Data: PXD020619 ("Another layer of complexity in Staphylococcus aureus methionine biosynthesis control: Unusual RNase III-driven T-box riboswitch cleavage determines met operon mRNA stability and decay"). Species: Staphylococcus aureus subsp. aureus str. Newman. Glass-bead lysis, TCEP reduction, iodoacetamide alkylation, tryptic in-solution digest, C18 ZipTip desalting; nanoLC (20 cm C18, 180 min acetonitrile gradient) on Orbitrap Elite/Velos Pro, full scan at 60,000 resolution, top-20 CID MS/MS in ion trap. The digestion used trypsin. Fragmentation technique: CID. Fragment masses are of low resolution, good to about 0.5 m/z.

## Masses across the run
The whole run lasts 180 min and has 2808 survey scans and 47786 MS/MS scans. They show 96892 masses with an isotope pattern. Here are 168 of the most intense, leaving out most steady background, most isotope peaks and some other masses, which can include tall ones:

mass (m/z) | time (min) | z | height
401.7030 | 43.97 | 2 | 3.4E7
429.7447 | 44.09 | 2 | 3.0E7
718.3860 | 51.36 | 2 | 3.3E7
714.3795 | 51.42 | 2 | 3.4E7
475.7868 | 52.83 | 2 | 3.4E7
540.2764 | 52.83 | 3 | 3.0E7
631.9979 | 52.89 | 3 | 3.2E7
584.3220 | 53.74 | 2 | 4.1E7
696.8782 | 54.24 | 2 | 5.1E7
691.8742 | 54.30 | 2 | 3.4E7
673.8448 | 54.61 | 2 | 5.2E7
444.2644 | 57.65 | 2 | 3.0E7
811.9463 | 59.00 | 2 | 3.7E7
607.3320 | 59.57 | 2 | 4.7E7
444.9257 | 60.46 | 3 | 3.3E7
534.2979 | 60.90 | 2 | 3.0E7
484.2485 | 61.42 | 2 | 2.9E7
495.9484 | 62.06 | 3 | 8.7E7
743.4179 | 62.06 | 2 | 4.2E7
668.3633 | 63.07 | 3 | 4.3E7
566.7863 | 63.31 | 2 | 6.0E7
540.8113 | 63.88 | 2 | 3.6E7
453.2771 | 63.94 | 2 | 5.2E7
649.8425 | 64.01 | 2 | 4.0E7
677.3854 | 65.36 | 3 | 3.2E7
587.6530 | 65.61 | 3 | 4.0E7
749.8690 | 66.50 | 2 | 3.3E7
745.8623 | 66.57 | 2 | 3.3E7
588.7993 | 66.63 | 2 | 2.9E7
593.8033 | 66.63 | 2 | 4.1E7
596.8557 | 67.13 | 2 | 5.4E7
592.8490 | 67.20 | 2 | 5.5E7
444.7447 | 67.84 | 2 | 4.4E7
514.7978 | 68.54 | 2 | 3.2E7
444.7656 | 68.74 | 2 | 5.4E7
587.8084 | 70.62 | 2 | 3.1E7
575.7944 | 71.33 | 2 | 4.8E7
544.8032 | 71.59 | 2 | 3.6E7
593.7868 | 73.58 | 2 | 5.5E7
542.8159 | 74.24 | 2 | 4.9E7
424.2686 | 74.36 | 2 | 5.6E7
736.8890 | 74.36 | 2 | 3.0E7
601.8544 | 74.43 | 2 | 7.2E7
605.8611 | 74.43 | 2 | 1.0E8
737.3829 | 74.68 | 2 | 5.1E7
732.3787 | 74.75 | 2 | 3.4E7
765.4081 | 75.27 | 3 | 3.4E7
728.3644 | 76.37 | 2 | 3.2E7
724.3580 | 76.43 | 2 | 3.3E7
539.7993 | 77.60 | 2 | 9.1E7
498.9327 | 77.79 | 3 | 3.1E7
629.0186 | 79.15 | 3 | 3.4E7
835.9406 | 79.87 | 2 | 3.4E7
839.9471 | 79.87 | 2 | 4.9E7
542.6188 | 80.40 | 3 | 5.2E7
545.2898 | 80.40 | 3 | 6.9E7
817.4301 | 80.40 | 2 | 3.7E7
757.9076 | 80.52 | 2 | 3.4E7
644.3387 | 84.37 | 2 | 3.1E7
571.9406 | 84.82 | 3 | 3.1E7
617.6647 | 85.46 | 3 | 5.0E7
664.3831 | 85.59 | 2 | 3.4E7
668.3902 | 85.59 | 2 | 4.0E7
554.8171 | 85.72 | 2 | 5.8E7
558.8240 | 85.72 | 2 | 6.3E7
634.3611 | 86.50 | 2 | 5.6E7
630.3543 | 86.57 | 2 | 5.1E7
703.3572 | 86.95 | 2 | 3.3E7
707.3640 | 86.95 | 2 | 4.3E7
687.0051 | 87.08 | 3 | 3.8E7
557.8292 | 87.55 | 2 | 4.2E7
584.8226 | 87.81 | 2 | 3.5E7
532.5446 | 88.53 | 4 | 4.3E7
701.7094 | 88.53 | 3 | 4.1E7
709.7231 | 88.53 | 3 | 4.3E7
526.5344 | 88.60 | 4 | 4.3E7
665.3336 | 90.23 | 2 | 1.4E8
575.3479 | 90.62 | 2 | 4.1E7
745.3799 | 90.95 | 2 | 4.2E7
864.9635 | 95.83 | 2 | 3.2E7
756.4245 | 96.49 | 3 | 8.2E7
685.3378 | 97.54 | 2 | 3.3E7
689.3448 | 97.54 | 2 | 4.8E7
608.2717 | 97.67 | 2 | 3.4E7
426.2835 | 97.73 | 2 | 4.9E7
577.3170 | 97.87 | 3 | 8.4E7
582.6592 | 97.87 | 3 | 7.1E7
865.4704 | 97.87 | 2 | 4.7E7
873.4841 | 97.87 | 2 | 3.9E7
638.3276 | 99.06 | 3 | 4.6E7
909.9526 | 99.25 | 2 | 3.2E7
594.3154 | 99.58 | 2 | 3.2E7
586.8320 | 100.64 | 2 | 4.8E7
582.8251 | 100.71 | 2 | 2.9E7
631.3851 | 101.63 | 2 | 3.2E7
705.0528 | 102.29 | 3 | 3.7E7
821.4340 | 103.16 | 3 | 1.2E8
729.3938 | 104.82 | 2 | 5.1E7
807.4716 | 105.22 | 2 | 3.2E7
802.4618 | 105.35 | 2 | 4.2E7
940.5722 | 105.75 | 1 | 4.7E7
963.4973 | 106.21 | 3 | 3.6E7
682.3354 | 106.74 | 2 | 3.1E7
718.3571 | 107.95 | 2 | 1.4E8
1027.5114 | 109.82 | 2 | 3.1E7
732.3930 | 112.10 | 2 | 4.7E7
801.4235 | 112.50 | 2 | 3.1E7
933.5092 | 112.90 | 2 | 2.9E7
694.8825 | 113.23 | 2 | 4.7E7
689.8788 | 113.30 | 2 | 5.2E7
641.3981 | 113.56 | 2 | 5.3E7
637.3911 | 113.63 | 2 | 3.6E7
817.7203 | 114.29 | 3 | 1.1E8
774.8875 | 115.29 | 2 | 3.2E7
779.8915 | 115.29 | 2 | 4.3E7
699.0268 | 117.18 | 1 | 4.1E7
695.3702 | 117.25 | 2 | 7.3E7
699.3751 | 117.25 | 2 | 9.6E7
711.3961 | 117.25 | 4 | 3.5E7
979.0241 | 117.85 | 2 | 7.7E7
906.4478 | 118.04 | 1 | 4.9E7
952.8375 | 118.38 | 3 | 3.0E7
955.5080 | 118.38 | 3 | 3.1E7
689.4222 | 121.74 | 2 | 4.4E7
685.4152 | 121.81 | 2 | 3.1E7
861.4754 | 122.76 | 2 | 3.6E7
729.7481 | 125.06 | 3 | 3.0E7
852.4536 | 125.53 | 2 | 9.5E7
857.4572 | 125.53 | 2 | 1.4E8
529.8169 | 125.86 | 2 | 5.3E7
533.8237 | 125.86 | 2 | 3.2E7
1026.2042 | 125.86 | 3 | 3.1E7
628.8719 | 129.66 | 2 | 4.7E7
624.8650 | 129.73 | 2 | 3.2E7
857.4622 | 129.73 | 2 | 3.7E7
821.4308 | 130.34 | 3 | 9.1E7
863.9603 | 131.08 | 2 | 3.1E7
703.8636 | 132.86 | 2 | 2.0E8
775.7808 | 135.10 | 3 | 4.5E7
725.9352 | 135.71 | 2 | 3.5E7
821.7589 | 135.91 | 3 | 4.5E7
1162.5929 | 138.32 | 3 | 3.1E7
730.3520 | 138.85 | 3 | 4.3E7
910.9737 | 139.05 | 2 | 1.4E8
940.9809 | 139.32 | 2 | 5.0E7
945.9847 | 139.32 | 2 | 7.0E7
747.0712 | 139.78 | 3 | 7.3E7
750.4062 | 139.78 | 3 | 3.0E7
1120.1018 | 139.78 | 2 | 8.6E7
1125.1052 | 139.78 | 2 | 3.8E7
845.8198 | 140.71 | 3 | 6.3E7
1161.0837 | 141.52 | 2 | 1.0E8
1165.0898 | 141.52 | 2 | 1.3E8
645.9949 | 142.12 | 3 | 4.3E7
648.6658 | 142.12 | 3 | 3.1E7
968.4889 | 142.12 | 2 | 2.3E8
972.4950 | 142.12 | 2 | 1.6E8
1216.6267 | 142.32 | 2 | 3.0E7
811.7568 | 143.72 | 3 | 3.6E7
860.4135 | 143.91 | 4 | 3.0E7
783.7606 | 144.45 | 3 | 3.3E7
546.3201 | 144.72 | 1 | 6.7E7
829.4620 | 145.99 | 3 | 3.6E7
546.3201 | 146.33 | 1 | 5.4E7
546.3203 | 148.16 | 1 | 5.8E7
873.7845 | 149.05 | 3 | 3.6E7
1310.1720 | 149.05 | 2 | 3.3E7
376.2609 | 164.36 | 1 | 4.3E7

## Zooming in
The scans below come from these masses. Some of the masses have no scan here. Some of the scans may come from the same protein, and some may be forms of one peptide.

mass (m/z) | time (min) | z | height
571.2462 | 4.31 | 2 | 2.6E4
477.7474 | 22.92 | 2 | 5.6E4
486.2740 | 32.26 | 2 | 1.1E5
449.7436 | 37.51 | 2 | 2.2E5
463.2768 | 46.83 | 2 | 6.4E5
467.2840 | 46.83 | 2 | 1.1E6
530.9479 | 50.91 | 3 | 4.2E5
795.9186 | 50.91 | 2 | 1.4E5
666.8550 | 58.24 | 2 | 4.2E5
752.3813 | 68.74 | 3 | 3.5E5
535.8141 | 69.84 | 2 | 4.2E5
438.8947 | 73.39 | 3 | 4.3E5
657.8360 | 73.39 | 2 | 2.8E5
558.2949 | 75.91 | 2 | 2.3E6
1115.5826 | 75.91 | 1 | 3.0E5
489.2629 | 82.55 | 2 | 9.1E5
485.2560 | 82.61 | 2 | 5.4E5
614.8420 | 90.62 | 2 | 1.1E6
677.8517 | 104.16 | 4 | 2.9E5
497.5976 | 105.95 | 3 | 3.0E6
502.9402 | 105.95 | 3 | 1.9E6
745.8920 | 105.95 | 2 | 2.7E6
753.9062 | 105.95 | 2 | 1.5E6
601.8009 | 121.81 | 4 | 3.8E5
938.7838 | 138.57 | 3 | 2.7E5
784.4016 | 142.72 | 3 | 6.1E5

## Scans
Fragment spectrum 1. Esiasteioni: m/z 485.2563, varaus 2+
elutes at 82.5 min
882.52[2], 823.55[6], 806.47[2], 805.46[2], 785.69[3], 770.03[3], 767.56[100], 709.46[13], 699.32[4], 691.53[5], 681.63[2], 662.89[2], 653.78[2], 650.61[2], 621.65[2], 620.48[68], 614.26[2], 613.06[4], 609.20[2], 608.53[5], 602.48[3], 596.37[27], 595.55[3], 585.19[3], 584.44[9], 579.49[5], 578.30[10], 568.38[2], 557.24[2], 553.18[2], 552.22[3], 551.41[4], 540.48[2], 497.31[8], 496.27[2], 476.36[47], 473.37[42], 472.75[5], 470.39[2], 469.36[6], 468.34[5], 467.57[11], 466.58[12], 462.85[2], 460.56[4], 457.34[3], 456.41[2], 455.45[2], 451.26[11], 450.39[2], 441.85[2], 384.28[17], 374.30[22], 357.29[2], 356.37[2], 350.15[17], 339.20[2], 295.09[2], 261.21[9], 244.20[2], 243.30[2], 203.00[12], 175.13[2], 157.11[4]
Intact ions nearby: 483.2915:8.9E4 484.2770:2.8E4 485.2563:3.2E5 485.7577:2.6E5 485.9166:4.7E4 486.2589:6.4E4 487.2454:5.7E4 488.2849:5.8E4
Shortlist:
  SDFFVINK (99%)
Protein: Urease accessory protein UreG (ureG, A6QJD3)
What each peak is: 767.56 [y6], 620.48 [y5], 476.36 [p-18^2], 473.37 [y4], 596.37 [b5], 374.30 [y3], 384.28 [y6^2], 350.15 [b3], 709.46 [b6], 203.00 [b2], 578.30 [b5-18], 261.21 [y2], 497.31 [b4], 823.55 [b7], 691.53 [b6-18], 602.48 [y5-18], 568.38 [a5], 243.30 [y2-18], 805.46 [b7-18], 357.29 [y3-17], 175.13 [a2], 882.52 [y7], 441.85 [y7^2], 621.65 [y5 M+1]

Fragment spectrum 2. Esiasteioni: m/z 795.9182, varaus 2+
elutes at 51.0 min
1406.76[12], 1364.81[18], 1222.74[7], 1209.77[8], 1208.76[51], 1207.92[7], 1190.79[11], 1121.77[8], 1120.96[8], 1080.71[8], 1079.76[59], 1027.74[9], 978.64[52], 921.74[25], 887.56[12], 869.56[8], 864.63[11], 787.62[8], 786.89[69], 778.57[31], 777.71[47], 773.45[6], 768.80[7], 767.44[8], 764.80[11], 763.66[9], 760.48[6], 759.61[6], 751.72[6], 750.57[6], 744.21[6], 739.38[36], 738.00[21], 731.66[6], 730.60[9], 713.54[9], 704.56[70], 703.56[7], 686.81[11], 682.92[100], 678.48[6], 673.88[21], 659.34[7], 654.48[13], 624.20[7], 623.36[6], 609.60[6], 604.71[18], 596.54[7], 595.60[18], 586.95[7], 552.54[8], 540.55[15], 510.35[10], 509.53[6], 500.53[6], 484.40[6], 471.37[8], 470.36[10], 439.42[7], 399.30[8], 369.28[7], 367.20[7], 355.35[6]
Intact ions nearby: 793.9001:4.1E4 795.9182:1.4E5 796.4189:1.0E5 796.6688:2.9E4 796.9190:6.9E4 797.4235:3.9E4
Shortlist:
  IIGVETGGC(cam)PHTAIR(+10) (99%)
Protein: Urease accessory protein UreG (ureG, A6QJD3)
What each peak is: 682.92 [y13^2], 704.56 [y6], 786.89 [p-18^2], 1079.76 [y10], 978.64 [y9], 1208.76 [y11], 739.38 [y14^2], 921.74 [y8], 1364.81 [y13], 595.60 [b6-18], 540.55 [y10^2], 654.48 [y12^2], 887.56 [b9], 1406.76 [b14], 1190.79 [y11-18], 864.63 [y7], 470.36 [y4], 730.60 [y14-18^2], 1121.77 [b11], 1080.71 [y10 M+1], 869.56 [b9-18], 1209.77 [y11 M+1], 596.54 [b6-18 M+1], 1222.74 [b12], 369.28 [y3], 484.40 [a5], 355.35 [a4]

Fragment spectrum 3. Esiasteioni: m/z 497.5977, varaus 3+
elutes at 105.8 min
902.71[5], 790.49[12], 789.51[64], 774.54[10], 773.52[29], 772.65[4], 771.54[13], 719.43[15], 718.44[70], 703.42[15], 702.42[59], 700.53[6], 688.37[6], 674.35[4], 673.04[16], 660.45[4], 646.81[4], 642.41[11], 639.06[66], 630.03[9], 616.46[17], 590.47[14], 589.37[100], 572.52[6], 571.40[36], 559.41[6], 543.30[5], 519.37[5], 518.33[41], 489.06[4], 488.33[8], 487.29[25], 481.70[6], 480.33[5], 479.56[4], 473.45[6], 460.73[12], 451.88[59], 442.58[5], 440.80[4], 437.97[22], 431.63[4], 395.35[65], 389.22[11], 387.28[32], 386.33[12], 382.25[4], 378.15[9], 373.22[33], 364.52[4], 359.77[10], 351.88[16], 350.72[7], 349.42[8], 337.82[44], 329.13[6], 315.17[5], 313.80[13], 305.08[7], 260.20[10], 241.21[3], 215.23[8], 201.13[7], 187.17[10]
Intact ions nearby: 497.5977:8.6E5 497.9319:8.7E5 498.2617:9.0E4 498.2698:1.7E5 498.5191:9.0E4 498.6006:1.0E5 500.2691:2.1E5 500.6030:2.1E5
Shortlist:
  TLKDIMAEAEELK (99%)
Protein: L-lactate dehydrogenase 1 (ldh1, A6QDL6)
What each peak is: 589.37 [y5], 718.44 [y6], 639.06 [y11^2], 395.35 [y7^2], 789.51 [y7], 451.88 [b8^2], 702.42 [b6], 518.33 [y4], 571.40 [b5], 387.28 [b7^2], 773.52 [b7], 487.29 [b9^2], 616.46 [b11^2], 673.04 [b12^2], 351.88 [b6^2], 719.43 [y6 M+1], 703.42 [b6 M+1], 590.47 [y5 M+1], 460.73 [y8^2], 790.49 [y7 M+1], 386.33 [y7-18^2], 389.22 [y3], 774.54 [b7 M+1], 260.20 [y2], 187.17 [a2], 359.77 [y6^2], 630.03 [y11-18^2], 215.23 [b2], 572.52 [b5 M+1], 519.37 [y4 M+1]

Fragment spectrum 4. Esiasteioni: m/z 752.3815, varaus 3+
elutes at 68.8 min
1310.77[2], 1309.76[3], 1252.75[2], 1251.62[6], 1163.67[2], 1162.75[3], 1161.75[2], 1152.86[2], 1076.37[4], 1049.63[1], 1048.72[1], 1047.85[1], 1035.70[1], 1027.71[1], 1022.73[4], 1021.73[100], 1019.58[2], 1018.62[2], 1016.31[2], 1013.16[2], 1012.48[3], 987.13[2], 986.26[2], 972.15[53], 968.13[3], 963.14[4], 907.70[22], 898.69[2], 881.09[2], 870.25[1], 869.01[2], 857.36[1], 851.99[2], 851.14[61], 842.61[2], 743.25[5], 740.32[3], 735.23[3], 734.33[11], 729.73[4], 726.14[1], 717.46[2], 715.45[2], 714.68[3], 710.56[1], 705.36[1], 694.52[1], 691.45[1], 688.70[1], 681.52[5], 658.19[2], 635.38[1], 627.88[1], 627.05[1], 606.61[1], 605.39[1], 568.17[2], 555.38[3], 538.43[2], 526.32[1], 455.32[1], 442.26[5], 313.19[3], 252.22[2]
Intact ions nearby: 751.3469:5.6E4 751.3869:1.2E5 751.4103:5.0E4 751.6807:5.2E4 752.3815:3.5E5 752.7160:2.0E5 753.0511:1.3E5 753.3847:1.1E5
Shortlist:
  NVVEIPLNDEEQSKFAHSAK (90%)
Protein: L-lactate dehydrogenase 1 (ldh1, A6QDL6)
What each peak is: 1021.73 [y18^2], 851.14 [y15^2], 972.15 [y17^2], 907.70 [y16^2 or b16^2], 734.33 [b13^2], 681.52 [y18^3], 963.14 [y17-18^2], 555.38 [b5], 313.19 [b3], 1012.48 [y18-18^2], 714.68 [y19^3]

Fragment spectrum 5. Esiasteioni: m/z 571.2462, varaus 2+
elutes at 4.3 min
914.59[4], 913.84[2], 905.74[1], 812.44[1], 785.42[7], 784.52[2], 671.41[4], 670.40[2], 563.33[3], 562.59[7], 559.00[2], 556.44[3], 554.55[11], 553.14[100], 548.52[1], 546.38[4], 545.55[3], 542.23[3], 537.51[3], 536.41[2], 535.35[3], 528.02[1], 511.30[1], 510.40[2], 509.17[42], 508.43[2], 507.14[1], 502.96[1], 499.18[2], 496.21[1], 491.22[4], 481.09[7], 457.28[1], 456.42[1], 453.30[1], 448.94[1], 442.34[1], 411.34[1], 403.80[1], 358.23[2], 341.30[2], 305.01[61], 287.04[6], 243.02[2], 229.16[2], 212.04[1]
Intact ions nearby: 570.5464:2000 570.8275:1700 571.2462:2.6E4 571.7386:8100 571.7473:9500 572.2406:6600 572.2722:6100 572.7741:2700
Shortlist:
  NNENNNQER(+10) (75%)
Protein: Alkaline shock protein 23 (asp23, P0A0P8), if the peptide is right
What each peak is: 562.59 [p-18^2], 556.44 [y4], 784.52 [y6], 229.16 [b2]

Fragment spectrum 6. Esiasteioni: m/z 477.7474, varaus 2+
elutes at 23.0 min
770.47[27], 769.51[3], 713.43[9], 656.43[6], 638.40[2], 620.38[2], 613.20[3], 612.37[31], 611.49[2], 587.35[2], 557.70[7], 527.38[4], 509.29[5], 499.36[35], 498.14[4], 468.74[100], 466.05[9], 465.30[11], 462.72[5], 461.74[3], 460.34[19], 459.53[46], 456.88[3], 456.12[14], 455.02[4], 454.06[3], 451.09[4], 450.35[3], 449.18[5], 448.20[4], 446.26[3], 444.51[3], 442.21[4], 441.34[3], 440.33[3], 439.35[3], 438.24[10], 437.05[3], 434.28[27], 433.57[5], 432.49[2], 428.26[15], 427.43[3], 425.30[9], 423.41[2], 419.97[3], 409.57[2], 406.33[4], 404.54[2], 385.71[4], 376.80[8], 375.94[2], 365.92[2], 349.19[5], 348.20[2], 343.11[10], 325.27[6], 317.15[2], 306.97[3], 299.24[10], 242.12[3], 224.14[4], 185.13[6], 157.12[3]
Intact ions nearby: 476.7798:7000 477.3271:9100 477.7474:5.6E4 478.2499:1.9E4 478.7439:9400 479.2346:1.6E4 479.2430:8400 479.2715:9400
Shortlist:
  SPGTLAENR(+10) (99%)
Protein: SsrA-binding protein (smpB, A6QF90)
What each peak is: 468.74 [p-18^2], 499.36 [y4], 612.37 [y5], 770.47 [y7], 434.28 [y8^2], 428.26 [y3], 343.11 [b4], 438.24 [b5-18], 299.24 [y2], 713.43 [y6], 425.30 [y8-18^2], 325.27 [b4-18], 656.43 [b7], 509.29 [b6-18], 224.14 [b3-18], 527.38 [b6], 439.35 [b5-18 M+1], 242.12 [b3], 157.12 [a2], 613.20 [y5 M+1], 638.40 [b7-18]

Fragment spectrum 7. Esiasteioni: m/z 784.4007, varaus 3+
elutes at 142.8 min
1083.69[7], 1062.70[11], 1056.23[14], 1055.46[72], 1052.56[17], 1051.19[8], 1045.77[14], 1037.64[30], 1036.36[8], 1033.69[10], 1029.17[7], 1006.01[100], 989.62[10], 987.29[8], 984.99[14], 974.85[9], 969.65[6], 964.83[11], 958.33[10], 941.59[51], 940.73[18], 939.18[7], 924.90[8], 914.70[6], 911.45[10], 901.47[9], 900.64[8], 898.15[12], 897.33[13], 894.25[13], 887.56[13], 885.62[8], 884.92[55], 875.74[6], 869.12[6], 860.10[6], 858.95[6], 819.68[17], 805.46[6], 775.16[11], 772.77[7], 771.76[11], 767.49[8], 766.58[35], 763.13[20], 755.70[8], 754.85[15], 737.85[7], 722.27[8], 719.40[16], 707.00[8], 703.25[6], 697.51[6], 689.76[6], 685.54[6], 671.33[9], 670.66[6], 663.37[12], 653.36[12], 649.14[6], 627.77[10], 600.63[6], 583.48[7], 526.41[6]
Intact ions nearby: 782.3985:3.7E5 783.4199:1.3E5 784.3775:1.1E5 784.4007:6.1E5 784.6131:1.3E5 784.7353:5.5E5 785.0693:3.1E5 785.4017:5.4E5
Shortlist:
  AGIVEIMEAIC(cam)YLQEHPEIK(+8) (90%)
Protein: Peptidase T (pepT, A6QF52)
What each peak is: 1006.01 [y16^2], 1055.46 [y17^2], 884.92 [y14^2], 941.59 [y15^2], 819.68 [y13^2], 719.40 [y11^2], 754.85 [y12^2], 583.48 [b6]

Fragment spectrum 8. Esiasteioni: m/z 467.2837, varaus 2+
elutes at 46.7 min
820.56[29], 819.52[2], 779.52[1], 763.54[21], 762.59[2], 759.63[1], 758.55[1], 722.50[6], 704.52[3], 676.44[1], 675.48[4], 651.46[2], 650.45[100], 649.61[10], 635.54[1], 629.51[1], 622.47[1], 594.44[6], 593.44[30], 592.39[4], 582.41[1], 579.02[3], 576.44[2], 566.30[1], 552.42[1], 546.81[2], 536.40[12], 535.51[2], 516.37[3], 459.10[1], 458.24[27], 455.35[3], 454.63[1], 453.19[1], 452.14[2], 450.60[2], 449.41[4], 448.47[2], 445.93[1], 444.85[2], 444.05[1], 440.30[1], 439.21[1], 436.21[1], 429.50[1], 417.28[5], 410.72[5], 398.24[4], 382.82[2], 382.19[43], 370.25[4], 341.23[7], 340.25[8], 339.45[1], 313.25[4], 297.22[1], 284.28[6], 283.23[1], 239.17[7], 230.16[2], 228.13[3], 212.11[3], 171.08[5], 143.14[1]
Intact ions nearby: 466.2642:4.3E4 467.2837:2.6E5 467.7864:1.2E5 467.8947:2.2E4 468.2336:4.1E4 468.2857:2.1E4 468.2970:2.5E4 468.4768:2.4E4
Shortlist:
  IGIGGPVGAGK(+8) (99%)
Protein: Urease accessory protein UreG (ureG, A6QJD3)
What each peak is: 650.45 [y8], 382.19 [y9^2], 593.44 [y7], 820.56 [y10], 458.24 [p-18^2], 763.54 [y9], 536.40 [y6], 340.25 [y4], 284.28 [b3], 722.50 [b9], 594.44 [b7], 171.08 [b2], 410.72 [y10^2], 313.25 [a4], 398.24 [b5], 212.11 [y2], 704.52 [b9-18]

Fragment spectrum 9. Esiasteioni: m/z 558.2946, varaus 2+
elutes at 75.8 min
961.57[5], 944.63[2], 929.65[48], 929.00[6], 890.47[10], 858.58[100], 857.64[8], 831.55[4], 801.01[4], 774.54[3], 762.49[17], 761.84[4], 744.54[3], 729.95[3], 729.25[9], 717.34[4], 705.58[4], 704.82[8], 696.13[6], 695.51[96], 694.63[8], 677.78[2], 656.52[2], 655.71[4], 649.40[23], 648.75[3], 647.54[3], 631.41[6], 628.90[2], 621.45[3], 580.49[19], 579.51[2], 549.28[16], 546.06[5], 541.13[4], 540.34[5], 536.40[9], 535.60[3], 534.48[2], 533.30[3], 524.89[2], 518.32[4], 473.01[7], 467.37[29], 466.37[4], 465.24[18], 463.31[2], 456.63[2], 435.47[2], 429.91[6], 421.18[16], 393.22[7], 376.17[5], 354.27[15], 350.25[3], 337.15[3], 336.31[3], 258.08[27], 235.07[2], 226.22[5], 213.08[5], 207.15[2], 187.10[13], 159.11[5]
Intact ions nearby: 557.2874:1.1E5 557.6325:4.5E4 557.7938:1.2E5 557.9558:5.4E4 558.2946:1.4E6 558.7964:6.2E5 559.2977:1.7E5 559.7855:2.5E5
Shortlist:
  DAAYDIIQAK(+8) (99%)
Protein: L-lactate dehydrogenase 1 (ldh1, A6QDL6)
What each peak is: 858.58 [y7], 695.51 [y6], 929.65 [y8], 467.37 [y4], 258.08 [b3], 649.40 [b6], 580.49 [y5], 465.24 [y8^2], 762.49 [b7], 421.18 [b4], 549.28 [p-18^2], 354.27 [y3], 187.10 [b2], 890.47 [b8], 536.40 [b5], 393.22 [a4], 429.91 [y7^2], 631.41 [b6-18], 226.22 [y2], 961.57 [b9], 159.11 [a2], 518.32 [b5-18], 336.31 [y3-18], 744.54 [b7-18]

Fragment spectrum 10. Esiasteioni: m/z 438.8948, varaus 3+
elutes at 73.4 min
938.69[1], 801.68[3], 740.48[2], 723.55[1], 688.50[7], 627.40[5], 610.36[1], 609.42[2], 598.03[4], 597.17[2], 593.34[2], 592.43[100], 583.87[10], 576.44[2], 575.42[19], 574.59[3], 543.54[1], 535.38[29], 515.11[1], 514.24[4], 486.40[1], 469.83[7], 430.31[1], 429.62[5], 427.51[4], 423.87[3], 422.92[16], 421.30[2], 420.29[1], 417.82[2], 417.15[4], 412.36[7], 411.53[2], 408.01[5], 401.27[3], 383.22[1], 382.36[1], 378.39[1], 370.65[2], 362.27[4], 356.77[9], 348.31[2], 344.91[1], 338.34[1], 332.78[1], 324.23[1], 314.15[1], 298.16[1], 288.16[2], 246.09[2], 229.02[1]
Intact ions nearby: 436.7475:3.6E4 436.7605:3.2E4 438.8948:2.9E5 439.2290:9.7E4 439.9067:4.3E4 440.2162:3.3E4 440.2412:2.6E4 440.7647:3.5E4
Shortlist:
  MNMHILYNLR(+10) (99%)
Protein: Uncharacterized protein (NWMN_0365, A0A0H3K6X7)
What each peak is: 592.43 [y9^2], 535.38 [y8^2], 575.42 [y4], 469.83 [y7^2], 688.50 [y5], 412.36 [y3], 627.40 [b5], 514.24 [b4], 401.27 [y6^2], 801.68 [y6], 246.09 [b2], 288.16 [y4^2], 609.42 [b5-18], 740.48 [b6], 576.44 [y4 M+1], 515.11 [b4 M+1]

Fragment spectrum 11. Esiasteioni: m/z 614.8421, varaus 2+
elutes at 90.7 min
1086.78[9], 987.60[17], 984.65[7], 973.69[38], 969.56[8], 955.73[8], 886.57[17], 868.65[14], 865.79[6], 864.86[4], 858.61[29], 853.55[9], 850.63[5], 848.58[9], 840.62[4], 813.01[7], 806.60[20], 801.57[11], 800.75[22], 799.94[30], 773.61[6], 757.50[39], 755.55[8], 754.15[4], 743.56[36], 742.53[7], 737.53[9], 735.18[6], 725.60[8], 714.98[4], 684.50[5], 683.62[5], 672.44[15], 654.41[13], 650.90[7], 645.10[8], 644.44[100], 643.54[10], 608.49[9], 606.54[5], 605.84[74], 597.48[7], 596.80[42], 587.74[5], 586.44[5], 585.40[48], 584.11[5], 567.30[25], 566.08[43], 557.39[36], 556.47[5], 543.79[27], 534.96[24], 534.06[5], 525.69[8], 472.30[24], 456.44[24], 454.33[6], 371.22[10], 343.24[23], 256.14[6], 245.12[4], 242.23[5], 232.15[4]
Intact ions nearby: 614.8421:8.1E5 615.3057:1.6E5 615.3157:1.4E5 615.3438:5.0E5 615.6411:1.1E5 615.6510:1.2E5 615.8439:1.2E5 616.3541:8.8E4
Shortlist:
  AAIDTLSTLTGR(+10) (99%)
Protein: UDP-N-acetylmuramoyl-tripeptide--D-alanyl-D-alanine ligase (murF, A0A0H3KHX6)
What each peak is: 644.44 [y6], 605.84 [p-18^2], 585.40 [b6], 757.50 [y7], 973.69 [y9], 557.39 [y5], 858.61 [y8], 543.79 [y10^2], 534.96 [y10-18^2], 472.30 [b5], 456.44 [y4], 343.24 [y3], 886.57 [b9], 987.60 [b10], 672.44 [b7], 868.65 [b9-18], 654.41 [b7-18], 371.22 [b4], 1086.78 [y10], 969.56 [b10-18], 755.55 [b8-18], 773.61 [b8], 256.14 [b3], 454.33 [b5-18], 242.23 [y2], 586.44 [b6 M+1], 840.62 [y8-18]

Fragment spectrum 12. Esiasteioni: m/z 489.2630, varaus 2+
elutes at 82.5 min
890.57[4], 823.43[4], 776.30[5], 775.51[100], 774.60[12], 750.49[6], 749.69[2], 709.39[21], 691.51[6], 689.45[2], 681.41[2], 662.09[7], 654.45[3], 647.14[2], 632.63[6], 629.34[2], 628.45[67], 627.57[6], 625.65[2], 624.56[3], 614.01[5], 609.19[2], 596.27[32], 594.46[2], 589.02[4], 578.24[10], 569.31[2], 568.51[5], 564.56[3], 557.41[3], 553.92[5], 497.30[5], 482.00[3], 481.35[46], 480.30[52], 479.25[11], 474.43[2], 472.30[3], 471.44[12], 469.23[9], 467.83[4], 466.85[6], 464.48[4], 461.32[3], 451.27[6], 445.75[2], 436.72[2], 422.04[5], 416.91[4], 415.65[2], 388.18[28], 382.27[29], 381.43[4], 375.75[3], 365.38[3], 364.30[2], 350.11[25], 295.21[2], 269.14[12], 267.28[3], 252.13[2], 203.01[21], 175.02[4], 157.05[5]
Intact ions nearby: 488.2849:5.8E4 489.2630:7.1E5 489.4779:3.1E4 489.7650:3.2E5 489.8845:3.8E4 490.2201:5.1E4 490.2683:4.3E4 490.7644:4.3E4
Relative to scan 1, this peptide measures about 8.01 Da heavier. Shared peaks include scan 1's b2, b3, b4, b5, b6 and b7. Moved by the same mass: scan 1's y2 to 269.14, y3 to 382.27, y4 to 481.35, y5 to 628.45, y6 to 775.51.
Shortlist:
  SDFFVINK(+8) (99%)
Protein: Urease accessory protein UreG (ureG, A6QJD3)
What each peak is: 775.51 [y6], 628.45 [y5], 480.30 [p-18^2], 481.35 [y4], 596.27 [b5], 382.27 [y3], 388.18 [y6^2], 350.11 [b3], 203.01 [b2], 709.39 [b6], 269.14 [y2], 479.25 [b4-18], 578.24 [b5-18], 469.23 [a4], 497.30 [b4], 823.43 [b7], 175.02 [a2], 890.57 [y7], 364.30 [y3-18], 252.13 [y2-17], 629.34 [y5 M+1], 681.41 [a6]

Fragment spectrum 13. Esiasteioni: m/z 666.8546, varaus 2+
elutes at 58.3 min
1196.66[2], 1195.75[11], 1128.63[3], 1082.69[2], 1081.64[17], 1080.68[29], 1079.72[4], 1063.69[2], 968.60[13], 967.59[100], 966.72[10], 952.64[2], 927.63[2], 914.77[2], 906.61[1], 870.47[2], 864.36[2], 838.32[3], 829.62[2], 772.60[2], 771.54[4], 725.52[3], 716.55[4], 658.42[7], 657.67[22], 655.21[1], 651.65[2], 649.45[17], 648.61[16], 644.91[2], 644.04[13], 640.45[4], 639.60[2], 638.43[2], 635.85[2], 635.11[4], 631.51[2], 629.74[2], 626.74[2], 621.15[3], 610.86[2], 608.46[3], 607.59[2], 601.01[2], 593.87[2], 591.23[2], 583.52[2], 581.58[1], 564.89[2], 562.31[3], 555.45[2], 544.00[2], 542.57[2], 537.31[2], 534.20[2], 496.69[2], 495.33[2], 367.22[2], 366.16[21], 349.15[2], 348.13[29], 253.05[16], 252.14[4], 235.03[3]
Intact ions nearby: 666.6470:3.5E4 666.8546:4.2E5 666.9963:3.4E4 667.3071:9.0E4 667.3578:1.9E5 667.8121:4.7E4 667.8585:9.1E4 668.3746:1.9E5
Shortlist:
  HDIPVYINEPK(+8) (99%)
Protein: Phosphoribosylglycinamide formyltransferase (purN, P65897)
What each peak is: 967.59 [y8], 348.13 [b3-18], 1080.68 [y9], 657.67 [p-18^2], 366.16 [b3], 253.05 [b2], 968.60 [y8 M+1], 1195.75 [y10], 771.54 [y6], 252.14 [y2], 608.46 [y5], 725.52 [b6], 562.31 [b5], 838.32 [b7], 1196.66 [y10 M+1], 591.23 [y5-17], 495.33 [y4], 952.64 [b8], 367.22 [b3 M+1], 772.60 [y6 M+1]

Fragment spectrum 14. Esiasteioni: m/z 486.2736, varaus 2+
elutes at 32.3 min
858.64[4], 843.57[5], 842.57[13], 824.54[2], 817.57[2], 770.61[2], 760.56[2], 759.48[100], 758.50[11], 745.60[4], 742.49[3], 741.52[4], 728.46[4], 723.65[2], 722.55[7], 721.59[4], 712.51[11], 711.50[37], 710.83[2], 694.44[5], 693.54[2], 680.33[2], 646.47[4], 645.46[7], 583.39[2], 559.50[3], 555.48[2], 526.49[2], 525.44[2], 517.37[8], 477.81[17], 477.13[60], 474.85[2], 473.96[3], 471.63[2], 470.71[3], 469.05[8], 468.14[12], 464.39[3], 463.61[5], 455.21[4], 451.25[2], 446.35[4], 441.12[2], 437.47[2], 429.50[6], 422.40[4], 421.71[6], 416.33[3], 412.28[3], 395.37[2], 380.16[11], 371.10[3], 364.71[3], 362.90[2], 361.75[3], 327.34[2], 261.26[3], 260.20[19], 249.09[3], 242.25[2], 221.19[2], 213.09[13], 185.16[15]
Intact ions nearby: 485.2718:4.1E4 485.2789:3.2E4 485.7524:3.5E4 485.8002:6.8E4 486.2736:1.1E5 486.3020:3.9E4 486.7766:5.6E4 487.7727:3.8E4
Shortlist:
  LVNQTGGFK(+8) (99%)
Protein: 3-hydroxy-3-methylglutaryl coenzyme A reductase (mvaA, A0A0H3KAM7)
What each peak is: 759.48 [y7], 477.13 [p-18^2], 185.16 [a2], 213.09 [b2], 380.16 [y7^2], 517.37 [y5], 645.46 [y6], 741.52 [y7-18], 416.33 [y4], 817.57 [b8], 760.56 [y7 M+1]

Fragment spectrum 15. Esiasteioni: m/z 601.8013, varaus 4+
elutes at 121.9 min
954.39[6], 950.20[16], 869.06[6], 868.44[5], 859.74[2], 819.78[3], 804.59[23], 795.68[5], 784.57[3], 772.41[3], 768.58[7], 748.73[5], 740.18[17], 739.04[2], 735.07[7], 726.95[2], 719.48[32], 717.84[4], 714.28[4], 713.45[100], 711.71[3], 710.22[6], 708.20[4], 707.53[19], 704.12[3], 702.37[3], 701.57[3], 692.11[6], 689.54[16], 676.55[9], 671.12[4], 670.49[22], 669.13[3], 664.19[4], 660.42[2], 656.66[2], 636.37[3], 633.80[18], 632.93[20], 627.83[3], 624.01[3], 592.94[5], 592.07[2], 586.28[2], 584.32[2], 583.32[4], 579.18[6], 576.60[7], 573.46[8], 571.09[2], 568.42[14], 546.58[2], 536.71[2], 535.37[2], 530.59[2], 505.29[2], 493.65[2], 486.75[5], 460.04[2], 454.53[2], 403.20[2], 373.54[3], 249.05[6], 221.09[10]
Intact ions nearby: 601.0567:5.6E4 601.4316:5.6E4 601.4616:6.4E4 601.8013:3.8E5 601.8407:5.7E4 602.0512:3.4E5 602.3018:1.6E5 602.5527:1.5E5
Shortlist:
  TFEQYQETLEYILSHHVTR(+10) (99%)
Protein: 3-dehydroquinate synthase (aroB, A6QH16)
What each peak is: 713.45 [y17-18^3], 719.48 [y17^3], 804.59 [y13^2], 670.49 [y16-18^3], 632.93 [y10^2], 740.18 [y12^2], 950.20 [y15^2], 689.54 [y11^2], 568.42 [y9^2], 221.09 [a2], 676.55 [y16^3], 573.46 [y14-18^3], 249.05 [b2], 868.44 [y14^2]

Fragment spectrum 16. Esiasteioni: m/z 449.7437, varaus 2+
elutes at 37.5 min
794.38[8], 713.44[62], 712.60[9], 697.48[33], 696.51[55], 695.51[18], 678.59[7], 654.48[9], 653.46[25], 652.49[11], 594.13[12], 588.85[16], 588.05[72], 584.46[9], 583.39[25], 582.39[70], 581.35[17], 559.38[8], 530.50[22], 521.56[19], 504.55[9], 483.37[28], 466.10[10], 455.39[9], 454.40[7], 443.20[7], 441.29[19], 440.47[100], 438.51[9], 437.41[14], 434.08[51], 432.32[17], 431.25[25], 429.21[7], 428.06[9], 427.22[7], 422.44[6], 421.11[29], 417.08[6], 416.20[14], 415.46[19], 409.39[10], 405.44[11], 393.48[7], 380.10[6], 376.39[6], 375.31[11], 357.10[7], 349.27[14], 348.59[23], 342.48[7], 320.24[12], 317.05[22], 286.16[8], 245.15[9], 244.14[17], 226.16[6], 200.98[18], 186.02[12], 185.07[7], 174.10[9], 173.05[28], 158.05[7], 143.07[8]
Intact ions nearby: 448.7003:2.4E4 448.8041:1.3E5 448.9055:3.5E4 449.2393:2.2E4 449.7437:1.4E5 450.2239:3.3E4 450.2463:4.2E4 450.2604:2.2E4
Shortlist:
  NAMVNAIR(+10) (98%)
Protein: Peptidase T (pepT, A6QF52)
What each peak is: 440.47 [p-18^2], 582.39 [y5], 713.44 [y6], 483.37 [y4], 583.39 [y5 M+1], 317.05 [b3], 416.20 [b4], 186.02 [b2], 158.05 [a2], 185.07 [y1]

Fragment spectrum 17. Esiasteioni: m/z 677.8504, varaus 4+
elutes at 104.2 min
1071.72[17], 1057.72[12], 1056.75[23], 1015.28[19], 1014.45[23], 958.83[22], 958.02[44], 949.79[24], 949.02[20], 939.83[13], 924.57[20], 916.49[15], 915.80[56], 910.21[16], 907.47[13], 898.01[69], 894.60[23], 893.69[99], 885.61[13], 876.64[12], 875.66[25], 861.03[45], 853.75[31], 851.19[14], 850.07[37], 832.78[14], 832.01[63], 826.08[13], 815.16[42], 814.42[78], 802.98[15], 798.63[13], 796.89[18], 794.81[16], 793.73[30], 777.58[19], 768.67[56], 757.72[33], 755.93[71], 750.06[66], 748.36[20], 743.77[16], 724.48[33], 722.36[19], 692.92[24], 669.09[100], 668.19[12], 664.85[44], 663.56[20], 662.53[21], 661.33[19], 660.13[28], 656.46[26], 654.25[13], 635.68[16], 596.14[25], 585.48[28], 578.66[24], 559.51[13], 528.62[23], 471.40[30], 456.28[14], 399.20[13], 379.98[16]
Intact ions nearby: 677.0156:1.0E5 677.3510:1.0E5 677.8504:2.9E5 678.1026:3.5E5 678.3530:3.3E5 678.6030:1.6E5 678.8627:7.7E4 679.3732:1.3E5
Shortlist:
  QSDITK(+8)IESANENDVDFYNLLK(+8)K(+8) (99%)
Protein: Uncharacterized protein (NWMN_1923, A0A0H3KHS8)
What each peak is: 893.69 [y15^2], 814.42 [y13^2], 755.93 [y19^3], 832.01 [y21^3], 861.03 [y22^3], 958.02 [y16^2 or b17^2], 850.07 [y14^2], 757.72 [y12^2], 471.40 [y7^2], 692.92 [y11^2], 1014.45 [y17^2], 1056.75 [y8], 924.57 [y7-17], 777.58 [b14^2 or y6-17], 1057.72 [y8 M+1]

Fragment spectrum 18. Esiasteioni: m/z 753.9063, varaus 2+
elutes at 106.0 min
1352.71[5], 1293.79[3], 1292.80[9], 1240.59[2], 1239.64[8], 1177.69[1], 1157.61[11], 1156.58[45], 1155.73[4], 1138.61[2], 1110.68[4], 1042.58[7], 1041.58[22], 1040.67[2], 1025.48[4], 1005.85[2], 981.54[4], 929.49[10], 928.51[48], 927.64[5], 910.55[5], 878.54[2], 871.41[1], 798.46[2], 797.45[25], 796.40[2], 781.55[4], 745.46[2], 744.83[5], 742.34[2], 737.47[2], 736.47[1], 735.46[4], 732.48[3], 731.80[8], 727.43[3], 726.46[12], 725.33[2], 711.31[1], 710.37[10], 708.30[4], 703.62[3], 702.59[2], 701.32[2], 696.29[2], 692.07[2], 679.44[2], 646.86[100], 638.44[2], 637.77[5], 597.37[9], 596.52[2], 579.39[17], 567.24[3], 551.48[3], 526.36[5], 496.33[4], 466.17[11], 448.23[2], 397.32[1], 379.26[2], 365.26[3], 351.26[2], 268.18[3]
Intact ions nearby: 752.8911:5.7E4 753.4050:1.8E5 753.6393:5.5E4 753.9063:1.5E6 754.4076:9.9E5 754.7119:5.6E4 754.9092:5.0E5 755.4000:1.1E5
Shortlist:
  TLK(+8)DIMAEAEELK(+8) (99%)
Protein: L-lactate dehydrogenase 1 (ldh1, A6QDL6)
What each peak is: 646.86 [y11^2], 928.51 [y8], 1156.58 [y10], 797.45 [y7], 1041.58 [y9], 579.39 [b5], 726.46 [y6], 1157.61 [y10 M+1], 466.17 [b4], 710.37 [b6], 929.49 [y8 M+1], 1292.80 [y11], 597.37 [y5], 1239.64 [b11], 1042.58 [y9 M+1], 526.36 [y4], 1352.71 [b12], 1110.68 [b10], 781.55 [b7], 981.54 [b9], 1293.79 [y11 M+1], 703.62 [y12^2], 551.48 [a5], 727.43 [y6 M+1], 268.18 [y2], 1138.61 [y10-18], 798.46 [y7 M+1], 448.23 [b4-18], 1240.59 [b11 M+1], 351.26 [b3], 397.32 [y3], 711.31 [b6 M+1]

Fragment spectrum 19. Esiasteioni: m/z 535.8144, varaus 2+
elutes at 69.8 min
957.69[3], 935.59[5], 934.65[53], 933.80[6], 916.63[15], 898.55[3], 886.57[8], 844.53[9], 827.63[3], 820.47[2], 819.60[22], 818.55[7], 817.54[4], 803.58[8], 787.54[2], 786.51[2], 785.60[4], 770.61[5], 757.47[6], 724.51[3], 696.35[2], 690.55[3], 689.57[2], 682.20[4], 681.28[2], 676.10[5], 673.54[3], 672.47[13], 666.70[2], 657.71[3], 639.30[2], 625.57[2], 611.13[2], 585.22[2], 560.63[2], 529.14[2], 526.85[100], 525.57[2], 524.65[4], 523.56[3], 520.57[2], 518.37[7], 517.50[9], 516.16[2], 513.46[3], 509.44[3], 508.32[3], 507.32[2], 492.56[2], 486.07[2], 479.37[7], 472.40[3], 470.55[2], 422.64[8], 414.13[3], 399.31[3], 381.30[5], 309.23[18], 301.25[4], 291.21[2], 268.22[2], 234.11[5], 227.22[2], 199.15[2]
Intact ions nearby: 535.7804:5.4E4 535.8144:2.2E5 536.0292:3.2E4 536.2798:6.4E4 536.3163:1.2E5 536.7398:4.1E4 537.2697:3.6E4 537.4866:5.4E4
Shortlist:
  K(+8)DFYQLLK(+8) (99%)
Protein: Antitoxin (stbD, A0A0H3KAD9)
What each peak is: 526.85 [p-18^2], 934.65 [y7], 819.60 [y6], 916.63 [b7], 672.47 [y5 or b5-18], 803.58 [b6], 935.59 [y7 M+1], 785.60 [b6-18], 690.55 [b5], 898.55 [b7-18], 399.31 [b3], 268.22 [y2], 820.47 [y6 M+1]

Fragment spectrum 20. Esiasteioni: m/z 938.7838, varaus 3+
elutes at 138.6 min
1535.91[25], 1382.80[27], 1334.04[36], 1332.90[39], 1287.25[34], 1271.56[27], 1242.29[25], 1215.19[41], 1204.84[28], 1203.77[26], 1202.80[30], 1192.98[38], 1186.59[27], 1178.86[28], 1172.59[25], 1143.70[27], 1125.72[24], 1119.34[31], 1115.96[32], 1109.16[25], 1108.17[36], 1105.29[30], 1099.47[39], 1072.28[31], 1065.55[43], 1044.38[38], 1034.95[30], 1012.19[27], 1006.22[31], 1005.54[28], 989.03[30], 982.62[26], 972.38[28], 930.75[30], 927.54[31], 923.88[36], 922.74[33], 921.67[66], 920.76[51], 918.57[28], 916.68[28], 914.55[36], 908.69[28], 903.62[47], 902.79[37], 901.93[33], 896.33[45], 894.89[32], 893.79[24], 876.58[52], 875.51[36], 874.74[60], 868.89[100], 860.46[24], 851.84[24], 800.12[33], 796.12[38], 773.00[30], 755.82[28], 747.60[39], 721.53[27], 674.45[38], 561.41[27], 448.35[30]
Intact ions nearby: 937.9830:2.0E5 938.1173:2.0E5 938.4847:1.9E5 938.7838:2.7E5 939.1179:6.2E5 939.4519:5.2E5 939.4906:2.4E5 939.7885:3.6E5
Shortlist: none found

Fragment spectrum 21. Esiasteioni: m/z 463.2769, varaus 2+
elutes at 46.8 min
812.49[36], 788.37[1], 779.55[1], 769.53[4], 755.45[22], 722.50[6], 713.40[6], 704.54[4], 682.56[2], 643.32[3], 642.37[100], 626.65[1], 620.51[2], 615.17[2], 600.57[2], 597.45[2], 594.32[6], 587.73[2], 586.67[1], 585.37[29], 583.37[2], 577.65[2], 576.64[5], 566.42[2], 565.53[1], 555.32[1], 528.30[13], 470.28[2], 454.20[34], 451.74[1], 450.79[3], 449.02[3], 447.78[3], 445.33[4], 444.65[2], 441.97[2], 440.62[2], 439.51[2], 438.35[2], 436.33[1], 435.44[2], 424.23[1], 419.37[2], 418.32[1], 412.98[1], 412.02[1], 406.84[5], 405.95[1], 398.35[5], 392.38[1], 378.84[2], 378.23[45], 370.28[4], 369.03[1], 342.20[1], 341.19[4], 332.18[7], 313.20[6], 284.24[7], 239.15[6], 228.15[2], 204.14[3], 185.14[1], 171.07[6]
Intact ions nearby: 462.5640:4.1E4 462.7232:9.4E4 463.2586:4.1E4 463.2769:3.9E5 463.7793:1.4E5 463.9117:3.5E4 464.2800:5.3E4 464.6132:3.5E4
Compared with scan 8, the neutral mass is about 8.01 Da lighter. Recurring here: that scan's b2, b3, b5, b7 and b9. Moved by the same mass: scan 8's y2 to 204.14, y4 to 332.18, y6 to 528.30, y7 to 585.37, y8 to 642.37.
Shortlist:
  IGIGGPVGAGK (99%)
Protein: Urease accessory protein UreG (ureG, A6QJD3)
What each peak is: 642.37 [y8], 378.23 [y9^2], 812.49 [y10], 454.20 [p-18^2], 585.37 [y7], 755.45 [y9], 528.30 [y6], 332.18 [y4], 284.24 [b3], 313.20 [a4], 171.07 [b2], 594.32 [b7], 722.50 [b9], 406.84 [y10^2], 398.35 [b5], 341.19 [b4], 370.28 [a5], 704.54 [b9-18], 204.14 [y2], 643.32 [y8 M+1], 566.42 [a7]

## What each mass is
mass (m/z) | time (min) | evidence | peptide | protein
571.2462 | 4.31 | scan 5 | NNENNNQER(+10) (uncertain) | asp23, if the peptide is right
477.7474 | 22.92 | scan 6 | SPGTLAENR(+10) | smpB
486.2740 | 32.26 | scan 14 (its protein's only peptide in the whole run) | LVNQTGGFK(+8) | mvaA (rests on one peptide)
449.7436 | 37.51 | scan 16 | NAMVNAIR(+10) | pepT
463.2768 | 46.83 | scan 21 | IGIGGPVGAGK | ureG
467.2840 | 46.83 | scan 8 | IGIGGPVGAGK(+8) | ureG
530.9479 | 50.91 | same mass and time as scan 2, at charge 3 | IIGVETGGC(cam)PHTAIR(+10) | ureG
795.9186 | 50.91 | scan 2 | IIGVETGGC(cam)PHTAIR(+10) | ureG
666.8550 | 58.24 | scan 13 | HDIPVYINEPK(+8) | purN
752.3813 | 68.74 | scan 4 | NVVEIPLNDEEQSKFAHSAK | ldh1
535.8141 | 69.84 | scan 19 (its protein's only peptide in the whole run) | K(+8)DFYQLLK(+8) | stbD (rests on one peptide)
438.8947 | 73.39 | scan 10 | MNMHILYNLR(+10) | Uncharacterized protein (A0A0H3K6X7)
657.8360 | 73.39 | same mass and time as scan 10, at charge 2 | MNMHILYNLR(+10) | Uncharacterized protein (A0A0H3K6X7)
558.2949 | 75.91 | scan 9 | DAAYDIIQAK(+8) | ldh1
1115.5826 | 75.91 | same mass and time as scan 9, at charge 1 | DAAYDIIQAK(+8) | ldh1
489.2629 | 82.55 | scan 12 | SDFFVINK(+8) | ureG
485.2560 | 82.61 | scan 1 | SDFFVINK | ureG
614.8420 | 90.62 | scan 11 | AAIDTLSTLTGR(+10) | murF
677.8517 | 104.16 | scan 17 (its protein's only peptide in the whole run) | QSDITK(+8)IESANENDVDFYNLLK(+8)K(+8) | Uncharacterized protein (A0A0H3KHS8) (rests on one peptide)
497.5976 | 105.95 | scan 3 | TLKDIMAEAEELK | ldh1
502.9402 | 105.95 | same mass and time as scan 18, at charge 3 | TLK(+8)DIMAEAEELK(+8) | ldh1
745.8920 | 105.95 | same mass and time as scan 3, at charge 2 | TLKDIMAEAEELK | ldh1
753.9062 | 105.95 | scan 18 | TLK(+8)DIMAEAEELK(+8) | ldh1
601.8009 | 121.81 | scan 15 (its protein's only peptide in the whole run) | TFEQYQETLEYILSHHVTR(+10) | aroB (rests on one peptide)
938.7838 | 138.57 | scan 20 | unknown | -
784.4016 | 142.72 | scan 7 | AGIVEIMEAIC(cam)YLQEHPEIK(+8) | pepT

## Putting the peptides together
- Scans 1, 2, 8, 12 and 21: 3 peptides of Urease accessory protein UreG (ureG, A6QJD3). These scans cover residues 7-17, 61-75 and 142-149 of its 204 residues.
- Scans 3, 4, 9 and 18: 3 peptides of L-lactate dehydrogenase 1 (ldh1, A6QDL6). These scans cover residues 220-229 and 285-317 of its 317 residues.
- Scans 7 and 16: 2 peptides of Peptidase T (pepT, A6QF52). These scans cover residues 143-162 and 230-237 of its 408 residues.